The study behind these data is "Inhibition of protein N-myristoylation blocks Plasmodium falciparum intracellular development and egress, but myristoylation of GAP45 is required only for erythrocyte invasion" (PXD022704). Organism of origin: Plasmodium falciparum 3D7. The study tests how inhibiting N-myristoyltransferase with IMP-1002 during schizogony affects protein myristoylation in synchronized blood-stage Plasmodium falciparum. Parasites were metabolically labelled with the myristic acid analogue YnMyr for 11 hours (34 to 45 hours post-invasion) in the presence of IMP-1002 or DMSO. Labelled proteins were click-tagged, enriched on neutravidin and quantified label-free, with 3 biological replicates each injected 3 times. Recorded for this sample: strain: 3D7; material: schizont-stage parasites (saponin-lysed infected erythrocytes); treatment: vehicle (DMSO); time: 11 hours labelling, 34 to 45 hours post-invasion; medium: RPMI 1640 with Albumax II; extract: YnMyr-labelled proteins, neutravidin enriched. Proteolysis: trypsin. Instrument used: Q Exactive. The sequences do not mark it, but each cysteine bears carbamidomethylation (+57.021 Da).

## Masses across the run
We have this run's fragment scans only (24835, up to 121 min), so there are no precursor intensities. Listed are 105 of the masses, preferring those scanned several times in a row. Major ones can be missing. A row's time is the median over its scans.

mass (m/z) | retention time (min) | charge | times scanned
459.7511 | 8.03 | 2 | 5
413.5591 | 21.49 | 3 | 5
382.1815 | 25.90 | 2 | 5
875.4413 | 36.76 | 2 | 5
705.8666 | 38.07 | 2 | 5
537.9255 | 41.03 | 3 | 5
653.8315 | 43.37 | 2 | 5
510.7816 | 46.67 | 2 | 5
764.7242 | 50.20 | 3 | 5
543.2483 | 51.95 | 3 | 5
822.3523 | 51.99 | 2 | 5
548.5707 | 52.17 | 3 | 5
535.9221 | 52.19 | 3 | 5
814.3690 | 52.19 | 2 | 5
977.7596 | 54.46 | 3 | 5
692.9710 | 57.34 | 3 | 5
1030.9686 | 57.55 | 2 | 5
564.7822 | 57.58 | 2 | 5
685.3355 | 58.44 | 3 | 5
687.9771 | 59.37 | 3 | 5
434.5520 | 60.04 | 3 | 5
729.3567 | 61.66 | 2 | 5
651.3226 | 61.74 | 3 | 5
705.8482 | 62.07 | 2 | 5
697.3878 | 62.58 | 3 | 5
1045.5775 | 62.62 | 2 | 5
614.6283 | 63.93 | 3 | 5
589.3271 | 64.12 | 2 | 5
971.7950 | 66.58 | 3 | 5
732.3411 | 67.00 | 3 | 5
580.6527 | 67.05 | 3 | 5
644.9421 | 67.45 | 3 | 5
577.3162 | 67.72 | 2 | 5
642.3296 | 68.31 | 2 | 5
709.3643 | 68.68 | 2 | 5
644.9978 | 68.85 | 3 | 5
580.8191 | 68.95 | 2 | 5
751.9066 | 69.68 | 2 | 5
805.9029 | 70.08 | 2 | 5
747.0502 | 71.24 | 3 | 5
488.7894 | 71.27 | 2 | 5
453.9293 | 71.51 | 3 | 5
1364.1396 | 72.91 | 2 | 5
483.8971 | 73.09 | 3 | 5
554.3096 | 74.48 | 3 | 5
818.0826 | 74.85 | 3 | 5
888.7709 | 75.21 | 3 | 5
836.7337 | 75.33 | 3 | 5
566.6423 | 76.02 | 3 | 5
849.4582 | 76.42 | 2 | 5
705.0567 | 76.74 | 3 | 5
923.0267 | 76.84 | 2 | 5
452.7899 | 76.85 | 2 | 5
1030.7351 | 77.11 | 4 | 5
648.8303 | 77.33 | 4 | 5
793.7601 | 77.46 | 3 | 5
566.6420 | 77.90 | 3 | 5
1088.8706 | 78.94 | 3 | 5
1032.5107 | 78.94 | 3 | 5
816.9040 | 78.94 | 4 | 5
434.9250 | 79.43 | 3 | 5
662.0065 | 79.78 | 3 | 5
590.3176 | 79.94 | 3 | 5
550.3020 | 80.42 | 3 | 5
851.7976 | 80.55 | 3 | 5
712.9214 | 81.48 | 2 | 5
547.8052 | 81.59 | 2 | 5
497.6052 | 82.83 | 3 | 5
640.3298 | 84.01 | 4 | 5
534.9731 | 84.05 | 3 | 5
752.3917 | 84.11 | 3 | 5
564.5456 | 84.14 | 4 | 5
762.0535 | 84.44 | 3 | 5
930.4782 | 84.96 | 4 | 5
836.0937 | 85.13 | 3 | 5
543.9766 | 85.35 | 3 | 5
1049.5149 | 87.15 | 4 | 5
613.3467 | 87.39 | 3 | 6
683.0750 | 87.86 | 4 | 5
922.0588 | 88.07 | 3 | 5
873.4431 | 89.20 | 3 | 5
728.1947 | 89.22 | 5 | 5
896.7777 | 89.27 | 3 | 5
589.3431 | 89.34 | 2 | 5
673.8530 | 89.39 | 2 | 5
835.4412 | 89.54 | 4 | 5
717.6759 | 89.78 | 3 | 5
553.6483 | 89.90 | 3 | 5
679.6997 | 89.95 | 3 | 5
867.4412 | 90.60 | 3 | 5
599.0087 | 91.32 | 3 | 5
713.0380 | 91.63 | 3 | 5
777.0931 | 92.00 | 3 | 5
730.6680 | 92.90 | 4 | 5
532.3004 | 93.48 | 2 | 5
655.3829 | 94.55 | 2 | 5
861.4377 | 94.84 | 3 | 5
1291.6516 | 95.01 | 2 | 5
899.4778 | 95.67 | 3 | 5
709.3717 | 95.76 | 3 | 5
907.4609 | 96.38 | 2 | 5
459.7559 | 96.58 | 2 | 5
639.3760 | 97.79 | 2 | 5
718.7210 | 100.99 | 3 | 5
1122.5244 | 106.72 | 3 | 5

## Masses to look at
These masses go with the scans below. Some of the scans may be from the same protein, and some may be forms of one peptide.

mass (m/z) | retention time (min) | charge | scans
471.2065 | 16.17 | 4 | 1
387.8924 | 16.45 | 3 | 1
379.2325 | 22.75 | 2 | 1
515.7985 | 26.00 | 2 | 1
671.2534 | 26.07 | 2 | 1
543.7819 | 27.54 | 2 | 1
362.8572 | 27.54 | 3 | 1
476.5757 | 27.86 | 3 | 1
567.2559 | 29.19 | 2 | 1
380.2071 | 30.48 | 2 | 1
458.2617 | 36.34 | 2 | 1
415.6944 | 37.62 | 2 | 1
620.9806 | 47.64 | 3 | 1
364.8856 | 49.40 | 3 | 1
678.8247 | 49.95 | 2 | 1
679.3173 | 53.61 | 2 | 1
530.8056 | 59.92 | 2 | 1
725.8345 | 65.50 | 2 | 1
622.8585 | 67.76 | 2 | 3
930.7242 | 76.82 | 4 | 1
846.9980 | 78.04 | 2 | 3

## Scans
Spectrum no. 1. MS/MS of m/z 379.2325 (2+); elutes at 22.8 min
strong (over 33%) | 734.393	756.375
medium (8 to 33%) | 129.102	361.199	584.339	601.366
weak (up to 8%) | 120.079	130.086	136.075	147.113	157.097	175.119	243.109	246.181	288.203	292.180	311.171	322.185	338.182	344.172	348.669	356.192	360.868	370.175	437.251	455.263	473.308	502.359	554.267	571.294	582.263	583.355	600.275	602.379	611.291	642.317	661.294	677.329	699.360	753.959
Fragment ions: y1 +K at 147.113, y2 +V at 246.181, y4 +NI at 473.308, y5 +Q at 601.366, b2 +GV at 157.097, y1-17 at 130.086, y5-17 at 584.339, a2 at 129.102, internal QNI at 356.192, internal VQNI at 455.263
Suggested sequence: GVQNIVK
Reliability: 75%
Source protein: Transformer-2 protein homolog beta, putative (PF3D7_1002400.1, Q8IK12), if the peptide is right

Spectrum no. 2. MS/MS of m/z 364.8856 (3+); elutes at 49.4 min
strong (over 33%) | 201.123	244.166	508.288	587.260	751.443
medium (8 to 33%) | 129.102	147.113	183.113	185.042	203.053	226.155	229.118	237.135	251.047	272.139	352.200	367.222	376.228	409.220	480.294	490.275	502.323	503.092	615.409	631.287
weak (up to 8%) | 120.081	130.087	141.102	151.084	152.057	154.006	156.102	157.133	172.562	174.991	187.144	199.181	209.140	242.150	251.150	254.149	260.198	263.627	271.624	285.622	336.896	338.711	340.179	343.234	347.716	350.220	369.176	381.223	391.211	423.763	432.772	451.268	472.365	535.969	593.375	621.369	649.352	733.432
Fragment ions: y1 +K at 147.113, y2 +P at 244.166, y3 +V at 343.234, y4 +H at 480.294, y5 +I at 593.375, y6^2 +T at 347.716, y7 +G at 751.443, y7^2 at 376.228, y8^2 +L at 432.772, b2 +LD at 229.118, y1-18 at 129.102, y1-17 at 130.087, y2-18 at 226.155, y6-18^2 at 338.711, y7-18 at 733.432, y7-18^2 at 367.222, y8-18^2 at 423.763, a2 at 201.123, internal HV-28 at 209.140, internal HV at 237.135, internal IH at 251.150, internal IHV at 350.220, internal TIH at 352.200, internal GTIH at 409.220, internal TIHV at 451.268
Suggested sequence: LDLGTIHVPK
Reliability: 99%
Source protein: Serine-repeat antigen protein 6 (SERA6, Q9TY96)

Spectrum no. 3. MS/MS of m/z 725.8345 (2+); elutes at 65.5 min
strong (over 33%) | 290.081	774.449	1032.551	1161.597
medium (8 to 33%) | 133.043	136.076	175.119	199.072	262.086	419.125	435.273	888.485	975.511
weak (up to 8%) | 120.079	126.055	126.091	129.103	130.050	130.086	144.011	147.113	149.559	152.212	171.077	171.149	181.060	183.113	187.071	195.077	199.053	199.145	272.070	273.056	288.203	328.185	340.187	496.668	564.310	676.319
Fragment ions: y1 +R at 175.119, y2 +L at 288.203, y3 +F at 435.273, y4 +E at 564.310, y6 +PL at 774.449, y7 +N at 888.485, y8 +S at 975.511, y9 +G at 1032.551, y10 +E at 1161.597, b2 +CE at 290.081, b3 +E at 419.125, b2-18 at 272.070, a1 at 133.043, a2 at 262.086, internal EG at 187.071, internal PLE at 340.187, imm F at 120.079
Suggested sequence: CEEGSNPLEFLR
Reliability: 99%
Source protein: Serine-repeat antigen protein 6 (SERA6, Q9TY96)

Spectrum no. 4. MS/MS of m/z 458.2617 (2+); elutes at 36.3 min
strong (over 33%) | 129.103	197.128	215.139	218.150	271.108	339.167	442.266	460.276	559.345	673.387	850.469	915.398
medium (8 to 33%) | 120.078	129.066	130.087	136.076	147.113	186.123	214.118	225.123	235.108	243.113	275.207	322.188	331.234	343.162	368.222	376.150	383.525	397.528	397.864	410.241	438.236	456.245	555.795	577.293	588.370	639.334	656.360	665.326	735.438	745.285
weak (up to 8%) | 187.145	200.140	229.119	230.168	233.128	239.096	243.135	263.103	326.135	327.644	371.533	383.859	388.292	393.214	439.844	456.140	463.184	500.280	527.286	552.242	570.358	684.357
Fragment ions: y1 +K at 147.113, y2 +A at 218.150, y3 +I at 331.234, y4 +E at 460.276, y5 +V at 559.345, y6 +N at 673.387, b2 +EI at 243.135, b4 +NV at 456.245, y1-18 at 129.103, y1-17 at 130.087, y2-18 at 200.140, y4-18 at 442.266, y6-17 at 656.360, b2-18 at 225.123, b3-18 at 339.167, b4-18 at 438.236, a2 at 215.139, internal NV-28 at 186.123, internal NV at 214.118, internal VE at 229.119, internal NVE at 343.162
Suggested sequence: EINVEIAK
Reliability: 99%
Source protein: Transformer-2 protein homolog beta, putative (PF3D7_1002400.1, Q8IK12)

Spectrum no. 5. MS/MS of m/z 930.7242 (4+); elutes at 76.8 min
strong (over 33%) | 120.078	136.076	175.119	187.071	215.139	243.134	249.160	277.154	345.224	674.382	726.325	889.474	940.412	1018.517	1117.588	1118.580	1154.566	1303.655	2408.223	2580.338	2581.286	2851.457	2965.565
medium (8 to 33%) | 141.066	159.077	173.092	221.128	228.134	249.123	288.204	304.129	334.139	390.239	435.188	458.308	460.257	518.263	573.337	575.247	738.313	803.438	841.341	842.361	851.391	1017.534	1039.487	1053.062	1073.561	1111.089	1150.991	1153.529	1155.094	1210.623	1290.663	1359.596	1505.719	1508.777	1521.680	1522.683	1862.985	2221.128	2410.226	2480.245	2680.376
Fragment ions: no assignments
Suggested sequence: unidentified

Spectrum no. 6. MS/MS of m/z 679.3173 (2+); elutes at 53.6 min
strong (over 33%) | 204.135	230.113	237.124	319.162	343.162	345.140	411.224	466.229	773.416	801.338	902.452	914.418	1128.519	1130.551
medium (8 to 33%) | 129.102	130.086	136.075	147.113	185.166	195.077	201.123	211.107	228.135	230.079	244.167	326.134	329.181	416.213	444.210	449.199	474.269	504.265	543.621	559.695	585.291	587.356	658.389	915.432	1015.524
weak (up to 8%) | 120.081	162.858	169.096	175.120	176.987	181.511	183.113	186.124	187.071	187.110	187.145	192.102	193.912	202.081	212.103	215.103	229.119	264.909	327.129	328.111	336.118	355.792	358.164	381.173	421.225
Fragment ions: y1 +K at 147.113, y2 +G at 204.135, y3 +N[+0.9840] at 319.162, y4 +F at 466.229, y7 +GYD at 801.338, y8 +I at 914.418, y10 +DV at 1128.519, b2 +TQ at 230.113, b3 +D at 345.140, b4 +V at 444.210, y1-18 at 129.102, y1-17 at 130.086, y2-18 at 186.124, y2-17 at 187.110, y4-17 at 449.199, b2-18 at 212.103, b3-18 at 327.129, b3-17 at 328.111, a4 at 416.213, internal DV at 215.103, internal GYD at 336.118, internal QDV at 343.162, imm F at 120.081, imm Y at 136.075
Suggested sequence: TQDVIGYDFN[+0.9840]GK
Reliability: 99%
Source protein: Serine-repeat antigen protein 6 (SERA6, Q9TY96)

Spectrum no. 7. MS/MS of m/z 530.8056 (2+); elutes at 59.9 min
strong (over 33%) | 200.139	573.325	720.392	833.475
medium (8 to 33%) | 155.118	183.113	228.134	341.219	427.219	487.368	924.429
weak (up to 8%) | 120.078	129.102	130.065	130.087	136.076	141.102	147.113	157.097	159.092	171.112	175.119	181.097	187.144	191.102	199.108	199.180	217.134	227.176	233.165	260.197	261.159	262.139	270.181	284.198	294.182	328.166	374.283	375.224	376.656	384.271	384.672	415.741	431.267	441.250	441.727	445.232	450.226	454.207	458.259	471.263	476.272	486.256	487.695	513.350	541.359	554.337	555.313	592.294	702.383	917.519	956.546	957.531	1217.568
Fragment ions: y1 +K at 147.113, y2 +D at 262.139, y3 +I at 375.224, y4 +T at 476.272, y5 +P at 573.325, y6 +F at 720.392, y7 +I at 833.475, b2 +NI at 228.134, b3 +I at 341.219, y1-18 at 129.102, y1-17 at 130.087, y4-18 at 458.259, y5-18 at 555.313, y6-18 at 702.383, b4-17 at 471.263, a2 at 200.139, internal PT-28 at 171.112, internal PT-18 at 181.097, internal PT at 199.108, internal II-28 at 199.180, internal II at 227.176, internal IF-28 at 233.165, internal IF at 261.159, internal PTID at 427.219, imm F at 120.078
Suggested sequence: NIIFPTIDK
Reliability: 99%
Source protein: Phosphatidylserine synthase, putative (PF3D7_1366800, C0H5K9)

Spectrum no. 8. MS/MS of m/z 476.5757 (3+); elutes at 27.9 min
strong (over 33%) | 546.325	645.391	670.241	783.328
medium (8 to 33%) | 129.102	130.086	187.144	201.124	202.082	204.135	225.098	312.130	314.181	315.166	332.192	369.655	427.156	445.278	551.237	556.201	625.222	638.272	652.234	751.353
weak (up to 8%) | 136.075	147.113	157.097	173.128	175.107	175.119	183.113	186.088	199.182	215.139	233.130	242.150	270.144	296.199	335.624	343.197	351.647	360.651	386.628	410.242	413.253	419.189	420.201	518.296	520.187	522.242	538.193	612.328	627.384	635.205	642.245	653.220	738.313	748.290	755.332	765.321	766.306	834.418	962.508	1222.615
Fragment ions: y1 +K at 147.113, y2 +G at 204.135, y3 +Q at 332.192, y4 +L at 445.278, y5 +T at 546.325, y6 +V at 645.391, b2 +SH at 225.098, b3 +S at 312.130, b4 +D at 427.156, b5 +E at 556.201, b6 +N at 670.241, b6^2 at 335.624, b7 +I at 783.328, y1-18 at 129.102, y1-17 at 130.086, y3-18 at 314.181, y3-17 at 315.166, y6-18 at 627.384, b5-18 at 538.193, b6-18 at 652.234, b6-17 at 653.220, b7-18 at 765.321, b7-17 at 766.306, a6 at 642.245, a7 at 755.332, internal VT-28 at 173.128, internal VT-18 at 183.113, internal QG at 186.088, internal TL-28 at 187.144, internal VT at 201.124, internal TL at 215.139, internal LQ at 242.150, internal TLQ at 343.197
Suggested sequence: SHSDENIVTLQGK
Reliability: 99%
Source protein: Serine-repeat antigen protein 6 (SERA6, Q9TY96)

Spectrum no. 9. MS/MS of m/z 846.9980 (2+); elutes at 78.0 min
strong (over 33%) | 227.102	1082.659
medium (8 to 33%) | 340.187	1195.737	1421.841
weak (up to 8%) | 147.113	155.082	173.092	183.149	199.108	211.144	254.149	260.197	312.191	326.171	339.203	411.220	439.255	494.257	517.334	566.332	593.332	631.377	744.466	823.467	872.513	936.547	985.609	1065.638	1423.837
Fragment ions: y1 +K at 147.113, y2 +L at 260.197, y5 +SGL at 517.334, y6 +N at 631.377, y7 +I at 744.466, y8 +Q at 872.513, y9 +I at 985.609, y10 +P at 1082.659, y11 +I at 1195.737, y13 +PE at 1421.841, b2 +AT at 173.092, y10-17 at 1065.638, b2-18 at 155.082, b3-18 at 254.149, b6-18 at 593.332, internal IP-28 at 183.149, internal PE-28 at 199.108, internal IP at 211.144, internal PE at 227.102, internal VPE at 326.171, internal PIQ at 339.203, internal PEI at 340.187, internal VPEI at 439.255, internal PIQIN at 566.332
Suggested sequence: ATVPEIPIQINSGLLK
Reliability: 99%
Source protein: Serine-repeat antigen protein 6 (SERA6, Q9TY96)

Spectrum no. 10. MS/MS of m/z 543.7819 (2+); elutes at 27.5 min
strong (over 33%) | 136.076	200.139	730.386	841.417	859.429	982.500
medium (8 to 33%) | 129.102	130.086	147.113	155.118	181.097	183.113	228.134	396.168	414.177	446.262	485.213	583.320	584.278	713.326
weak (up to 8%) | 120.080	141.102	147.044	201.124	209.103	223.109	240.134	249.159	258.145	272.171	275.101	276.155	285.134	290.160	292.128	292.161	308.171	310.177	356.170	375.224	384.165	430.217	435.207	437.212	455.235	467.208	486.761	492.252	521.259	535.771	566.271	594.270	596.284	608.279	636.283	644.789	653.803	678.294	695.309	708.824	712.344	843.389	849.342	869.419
Fragment ions: y1 +K at 147.113, y2 +E at 276.155, y3 +V at 375.224, y4 +A at 446.262, y5 +H at 583.320, y5^2 at 292.161, y6 +F at 730.386, y7 +E at 859.429, y7^2 at 430.217, y8^2 +I at 486.761, b2 +NI at 228.134, b6 at 712.344, y1-18 at 129.102, y1-17 at 130.086, y2-18 at 258.145, y7-18 at 841.417, b6-17 at 695.309, a2 at 200.139, internal HA at 209.103, internal FH at 285.134, internal HAV at 308.171, internal FHA at 356.170, internal EFH-18 at 396.168, internal EFH at 414.177, internal HAVE at 437.212, internal EFHA at 485.213, imm F at 120.080
Suggested sequence: NIEFHAVEK
Reliability: 99%
Source protein: Phosphatidylserine synthase, putative (PF3D7_1366800, C0H5K9)

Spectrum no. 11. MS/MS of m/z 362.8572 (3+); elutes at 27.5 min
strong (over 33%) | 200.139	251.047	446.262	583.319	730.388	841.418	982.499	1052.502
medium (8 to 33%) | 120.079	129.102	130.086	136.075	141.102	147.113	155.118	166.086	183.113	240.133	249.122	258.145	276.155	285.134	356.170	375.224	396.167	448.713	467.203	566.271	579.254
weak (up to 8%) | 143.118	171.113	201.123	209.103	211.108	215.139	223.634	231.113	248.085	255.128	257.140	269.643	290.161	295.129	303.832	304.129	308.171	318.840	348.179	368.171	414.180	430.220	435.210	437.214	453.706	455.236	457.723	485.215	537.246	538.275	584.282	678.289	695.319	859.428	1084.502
The same neutral mass as scan 10, in a different charge state and at about the same time. Shared peaks include that scan's y1, y2, y3, y4, y5, y6, y7 and y7^2.
Fragment ions: y1 +K at 147.113, y2 +E at 276.155, y3 +V at 375.224, y4 +A at 446.262, y4^2 at 223.634, y5 +H at 583.319, y6 +F at 730.388, y7 +E at 859.428, y7^2 at 430.220, y1-18 at 129.102, y1-17 at 130.086, y2-18 at 258.145, y7-18 at 841.418, b2-17 at 211.108, b6-17 at 695.319, a2 at 200.139, internal AV-28 at 143.118, internal AV at 171.113, internal HA at 209.103, internal FH-28 at 257.140, internal FH at 285.134, internal HAV at 308.171, internal FHA at 356.170, internal EFH-18 at 396.167, internal EFH at 414.180, internal HAVE at 437.214, internal EFHA at 485.215, imm F at 120.079
Suggested sequence: NIEFHAVEK
Reliability: 99%
Source protein: Phosphatidylserine synthase, putative (PF3D7_1366800, C0H5K9)

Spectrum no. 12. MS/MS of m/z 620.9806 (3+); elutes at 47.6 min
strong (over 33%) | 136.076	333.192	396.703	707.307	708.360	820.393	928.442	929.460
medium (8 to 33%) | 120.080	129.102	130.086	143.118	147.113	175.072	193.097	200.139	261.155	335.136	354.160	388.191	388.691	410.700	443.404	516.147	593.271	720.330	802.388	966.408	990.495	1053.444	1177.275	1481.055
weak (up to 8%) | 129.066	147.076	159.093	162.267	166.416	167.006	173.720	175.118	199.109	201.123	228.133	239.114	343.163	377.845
Fragment ions: y1 +K at 147.113, y2 +N at 261.155, y6 at 708.360, y8 +GY at 928.442, b2 +TP at 199.109, b6 at 593.271, b7 +N at 707.307, b7^2 at 354.160, b8 +I at 820.393, b8^2 at 410.700, b10 +IG at 990.495, y1-18 at 129.102, y1-17 at 130.086, b8-18 at 802.388, internal NI-28 at 200.139, internal NI at 228.133, internal YGN at 335.136, imm Y at 136.076
Suggested sequence: TPDHAANIIGYGNYINK
Reliability: 99%
Source protein: Serine-repeat antigen protein 6 (SERA6, Q9TY96)

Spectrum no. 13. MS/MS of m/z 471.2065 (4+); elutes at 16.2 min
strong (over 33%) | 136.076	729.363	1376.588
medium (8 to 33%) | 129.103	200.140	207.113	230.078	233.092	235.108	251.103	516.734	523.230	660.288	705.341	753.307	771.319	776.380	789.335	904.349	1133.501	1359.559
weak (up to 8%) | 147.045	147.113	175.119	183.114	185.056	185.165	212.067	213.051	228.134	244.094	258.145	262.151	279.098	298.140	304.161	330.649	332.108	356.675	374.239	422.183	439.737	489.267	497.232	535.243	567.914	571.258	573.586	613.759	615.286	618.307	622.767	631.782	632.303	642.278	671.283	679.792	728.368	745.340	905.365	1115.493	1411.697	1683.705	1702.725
Fragment ions: y1 +R at 175.119, y2 +S at 262.151, y3 +C at 422.183, y4 +T at 523.230, y5 +H at 660.288, y5^2 at 330.649, y6 +E at 789.335, y8^2 +KD at 516.734, y9 +T at 1133.501, y10^2 +E at 631.782, y11 +N at 1376.588, y12^2 +I at 745.340, y12^3 at 497.232, y13^3 +N at 535.243, y14^3 +D at 573.586, b2 +YD at 279.098, y5-18 at 642.278, y6-18 at 771.319, y9-18 at 1115.493, y10-18^2 at 622.767, y11-18^2 at 679.792, a2 at 251.103, internal NI-28 at 200.140, internal NI at 228.134, internal DN at 230.078, internal NE at 244.094, imm Y at 136.076
Suggested sequence: YDNINETKDEHTCSR
Reliability: 99%
Source protein: Serine-repeat antigen protein 6 (SERA6, Q9TY96)

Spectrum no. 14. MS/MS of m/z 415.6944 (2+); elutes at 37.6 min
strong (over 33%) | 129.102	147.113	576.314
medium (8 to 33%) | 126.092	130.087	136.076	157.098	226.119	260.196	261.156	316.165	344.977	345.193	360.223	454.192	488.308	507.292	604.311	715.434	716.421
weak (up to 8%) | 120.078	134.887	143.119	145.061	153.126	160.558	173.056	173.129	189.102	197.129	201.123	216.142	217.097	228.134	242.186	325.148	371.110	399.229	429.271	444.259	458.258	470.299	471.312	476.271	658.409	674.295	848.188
Fragment ions: no assignments
Suggested sequence: no reliable match

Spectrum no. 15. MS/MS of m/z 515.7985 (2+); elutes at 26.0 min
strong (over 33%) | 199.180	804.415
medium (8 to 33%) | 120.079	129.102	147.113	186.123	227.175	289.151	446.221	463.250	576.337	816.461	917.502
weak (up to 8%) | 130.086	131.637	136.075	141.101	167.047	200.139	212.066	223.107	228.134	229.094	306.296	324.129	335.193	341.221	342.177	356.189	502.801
Fragment ions: y1 +K at 147.113, y3 +ST at 335.193, y4 +Q at 463.250, y5 +I at 576.337, y7 +NN at 804.415, y8 +L at 917.502, b2 +IL at 227.175, b3 +N at 341.221, y1-18 at 129.102, y1-17 at 130.086, y4-17 at 446.221, a2 at 199.180, internal LN-28 at 200.139, internal LN at 228.134, internal NN at 229.094, internal LNN at 342.177
Suggested sequence: ILNNIQSTK
Reliability: 99%
Source protein: ABC transporter B family member 5, putative (PF3D7_1339900, A0A5K1K993)

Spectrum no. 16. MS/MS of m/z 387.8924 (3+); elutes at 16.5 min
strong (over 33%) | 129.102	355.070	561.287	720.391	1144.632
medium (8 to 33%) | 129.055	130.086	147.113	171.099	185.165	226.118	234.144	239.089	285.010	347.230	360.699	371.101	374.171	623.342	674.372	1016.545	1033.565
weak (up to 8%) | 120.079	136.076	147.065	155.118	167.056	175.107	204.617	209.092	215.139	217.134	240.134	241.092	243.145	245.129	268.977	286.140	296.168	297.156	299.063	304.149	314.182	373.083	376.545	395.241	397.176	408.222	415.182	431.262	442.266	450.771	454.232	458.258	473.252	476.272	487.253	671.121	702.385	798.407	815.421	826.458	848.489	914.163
Fragment ions: y1 +K at 147.113, y2 +S at 234.144, y3 +I at 347.230, y4 +E at 476.272, y5 +F at 623.342, y6 +P at 720.391, y6^2 at 360.699, y7 +K at 848.489, y9 +AN at 1033.565, b3 +KAN at 314.182, b7^2 at 408.222, y1-18 at 129.102, y1-17 at 130.086, y4-18 at 458.258, y6-18 at 702.385, y8-17^2 at 473.252, y9-17 at 1016.545, b3-18 at 296.168, b3-17 at 297.156, b7-17 at 798.407, internal PFE at 374.171, internal PFEI at 487.253, imm F at 120.079
Suggested sequence: KANKPFEISK
Reliability: 95%
Source protein: Serine-repeat antigen protein 6 (SERA6, Q9TY96)

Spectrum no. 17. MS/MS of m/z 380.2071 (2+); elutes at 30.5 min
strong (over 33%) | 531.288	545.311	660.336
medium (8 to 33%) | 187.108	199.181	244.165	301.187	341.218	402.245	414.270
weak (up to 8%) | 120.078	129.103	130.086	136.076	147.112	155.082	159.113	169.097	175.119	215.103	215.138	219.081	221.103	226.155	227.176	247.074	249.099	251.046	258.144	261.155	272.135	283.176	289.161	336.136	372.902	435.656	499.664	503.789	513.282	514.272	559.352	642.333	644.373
Fragment ions: y1 +K at 147.112, y2 +P at 244.165, y3 +G at 301.187, y4 +L at 414.270, y5 +M at 545.311, y6 +D at 660.336, b2 +VD at 215.103, y1-18 at 129.103, y1-17 at 130.086, y2-18 at 226.155, y3-18 at 283.176, y6-18 at 642.333, a2 at 187.108, internal GP at 155.082, internal DM-28 at 219.081, internal DM at 247.074
Suggested sequence: VDMLGPK
Reliability: 99%
Source protein: Serine-repeat antigen protein 6 (SERA6, Q9TY96)

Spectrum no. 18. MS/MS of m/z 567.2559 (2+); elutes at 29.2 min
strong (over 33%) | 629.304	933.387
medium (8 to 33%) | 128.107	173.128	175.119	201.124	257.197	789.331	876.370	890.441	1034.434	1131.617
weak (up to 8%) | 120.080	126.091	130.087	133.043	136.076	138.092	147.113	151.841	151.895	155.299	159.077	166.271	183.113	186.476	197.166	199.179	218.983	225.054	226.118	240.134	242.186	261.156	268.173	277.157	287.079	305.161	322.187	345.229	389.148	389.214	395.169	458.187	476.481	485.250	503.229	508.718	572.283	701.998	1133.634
Fragment ions: y1 +R at 175.119, y2 +F at 322.187, y3 +Y at 485.250, y4 +S at 572.283, y5 +G at 629.304, y6 +C at 789.331, y6^2 at 395.169, y7 +S at 876.370, y8 +G at 933.387, y9 +T at 1034.434, b2 +VT at 201.124, y2-17 at 305.161, y9-18^2 at 508.718, b2-18 at 183.113, b3-18 at 240.134, a2 at 173.128, internal TG at 159.077, imm F at 120.080, imm C(cam) at 133.043, imm Y at 136.076
Suggested sequence: VTGSCGSYFR
Reliability: 99%
Source protein: Serine-repeat antigen protein 6 (SERA6, Q9TY96)

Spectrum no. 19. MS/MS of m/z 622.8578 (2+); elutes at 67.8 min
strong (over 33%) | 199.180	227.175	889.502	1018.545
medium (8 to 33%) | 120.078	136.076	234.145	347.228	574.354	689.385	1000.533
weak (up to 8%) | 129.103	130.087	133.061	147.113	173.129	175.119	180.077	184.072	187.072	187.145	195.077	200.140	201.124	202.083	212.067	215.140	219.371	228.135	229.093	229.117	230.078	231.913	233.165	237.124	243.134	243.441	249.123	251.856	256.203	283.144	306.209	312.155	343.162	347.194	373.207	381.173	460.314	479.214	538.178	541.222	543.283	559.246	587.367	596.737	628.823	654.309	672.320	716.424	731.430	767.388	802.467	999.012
Fragment ions: y1 +K at 147.113, y2 +S at 234.145, y3 +L at 347.228, y4 +I at 460.314, y5 +N at 574.354, y6 +D at 689.385, y7 +I at 802.467, y8 +S at 889.502, y9 +E at 1018.545, b2 +LI at 227.175, y1-18 at 129.103, y1-17 at 130.087, y9-18 at 1000.533, b7-18 at 767.388, a2 at 199.180, internal SI-28 at 173.129, internal NI-28 at 200.140, internal SI at 201.124, internal DN-28 at 202.083, internal IE-28 at 215.140, internal NI at 228.135, internal ID at 229.117, internal DN at 230.078, internal IE at 243.134, internal IDN at 343.162
Suggested sequence: LIESIDNILSK
Reliability: 99%
Source protein: Serine-repeat antigen protein 6 (SERA6, Q9TY96)

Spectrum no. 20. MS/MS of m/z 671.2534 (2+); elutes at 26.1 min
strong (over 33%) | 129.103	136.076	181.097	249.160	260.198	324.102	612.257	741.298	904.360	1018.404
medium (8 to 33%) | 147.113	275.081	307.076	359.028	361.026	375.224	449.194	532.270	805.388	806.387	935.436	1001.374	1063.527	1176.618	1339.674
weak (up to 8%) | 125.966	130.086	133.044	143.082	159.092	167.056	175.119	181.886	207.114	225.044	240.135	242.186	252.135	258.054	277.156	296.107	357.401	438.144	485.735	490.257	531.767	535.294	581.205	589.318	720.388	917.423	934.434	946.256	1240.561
Fragment ions: y1 +R at 175.119, y3 +CN at 449.194, y4 +Y at 612.257, y5 +E at 741.298, y6 +Y at 904.360, y7 +N at 1018.404, b2 +YC at 324.102, b3 +N at 438.144, y7-17 at 1001.374, y8-17^2 at 581.205, a2 at 296.107, internal CN at 275.081, imm C(cam) at 133.044, imm Y at 136.076
Suggested sequence: YCNYEYCNR
Reliability: 99%
Source protein: Serine-repeat antigen protein 6 (SERA6, Q9TY96)

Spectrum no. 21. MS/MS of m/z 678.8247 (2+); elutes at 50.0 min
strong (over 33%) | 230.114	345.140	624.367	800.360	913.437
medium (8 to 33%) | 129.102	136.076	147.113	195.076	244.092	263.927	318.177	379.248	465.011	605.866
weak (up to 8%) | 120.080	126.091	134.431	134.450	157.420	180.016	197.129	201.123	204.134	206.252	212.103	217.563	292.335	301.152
Compared with scan 6, this peptide measures about 0.99 Da lighter. The peaks in common include scan 6's b2, b3, y1 and y2. Moved by the same mass: that scan's y3 to 318.177, y7 to 800.360, y8 to 913.437.
Fragment ions: y1 +K at 147.113, y2 +G at 204.134, y3 +N at 318.177, y7 at 800.360, y8 +I at 913.437, b2 +TQ at 230.114, b3 +D at 345.140, y1-18 at 129.102, y3-17 at 301.152, b2-18 at 212.103, internal QD at 244.092, imm F at 120.080, imm Y at 136.076
Suggested sequence: TQDVIGYDFNGK
Reliability: 99%
Source protein: Serine-repeat antigen protein 6 (SERA6, Q9TY96)

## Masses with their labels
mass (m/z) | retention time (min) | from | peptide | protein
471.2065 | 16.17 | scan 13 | YDNINETKDEHTCSR | SERA6
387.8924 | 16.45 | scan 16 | KANKPFEISK | SERA6
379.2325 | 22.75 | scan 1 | GVQNIVK (uncertain) | Transformer-2 protein homolog beta, putative (Q8IK12), if the peptide is right
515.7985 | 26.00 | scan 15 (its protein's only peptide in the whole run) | ILNNIQSTK | ABC transporter B family member 5, putative (A0A5K1K993) (rests on one peptide)
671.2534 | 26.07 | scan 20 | YCNYEYCNR | SERA6
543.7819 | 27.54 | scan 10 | NIEFHAVEK | Phosphatidylserine synthase, putative (C0H5K9)
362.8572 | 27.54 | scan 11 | NIEFHAVEK | Phosphatidylserine synthase, putative (C0H5K9)
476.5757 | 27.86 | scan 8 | SHSDENIVTLQGK | SERA6
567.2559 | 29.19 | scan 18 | VTGSCGSYFR | SERA6
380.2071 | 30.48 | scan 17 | VDMLGPK | SERA6
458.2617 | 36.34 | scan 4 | EINVEIAK | Transformer-2 protein homolog beta, putative (Q8IK12)
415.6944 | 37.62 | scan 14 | unlabelled | -
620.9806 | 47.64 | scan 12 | TPDHAANIIGYGNYINK | SERA6
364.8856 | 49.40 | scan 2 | LDLGTIHVPK | SERA6
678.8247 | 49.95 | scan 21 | TQDVIGYDFNGK | SERA6
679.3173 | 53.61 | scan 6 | TQDVIGYDFN[+0.9840]GK | SERA6
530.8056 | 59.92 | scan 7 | NIIFPTIDK | Phosphatidylserine synthase, putative (C0H5K9)
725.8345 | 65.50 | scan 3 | CEEGSNPLEFLR | SERA6
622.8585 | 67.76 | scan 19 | LIESIDNILSK | SERA6
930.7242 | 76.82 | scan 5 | unlabelled | -
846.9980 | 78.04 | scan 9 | ATVPEIPIQINSGLLK | SERA6

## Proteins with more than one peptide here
- Scans 2, 3, 6, 8, 9, 12, 13, 16, 17, 18, 19, 20 and 21: 12 peptides of Serine-repeat antigen protein 6 (SERA6, Q9TY96). These scans cover residues 164-179, 186-195, 380-390, 394-403, 456-468, 614-622, 684-695, 786-797, 807-823, 849-855, 870-879 and 970-984 of its 1031 residues.
- Scans 7, 10 and 11: 2 peptides of Phosphatidylserine synthase, putative (PF3D7_1366800, C0H5K9). These scans cover residues 96-104 and 214-222 of its 357 residues.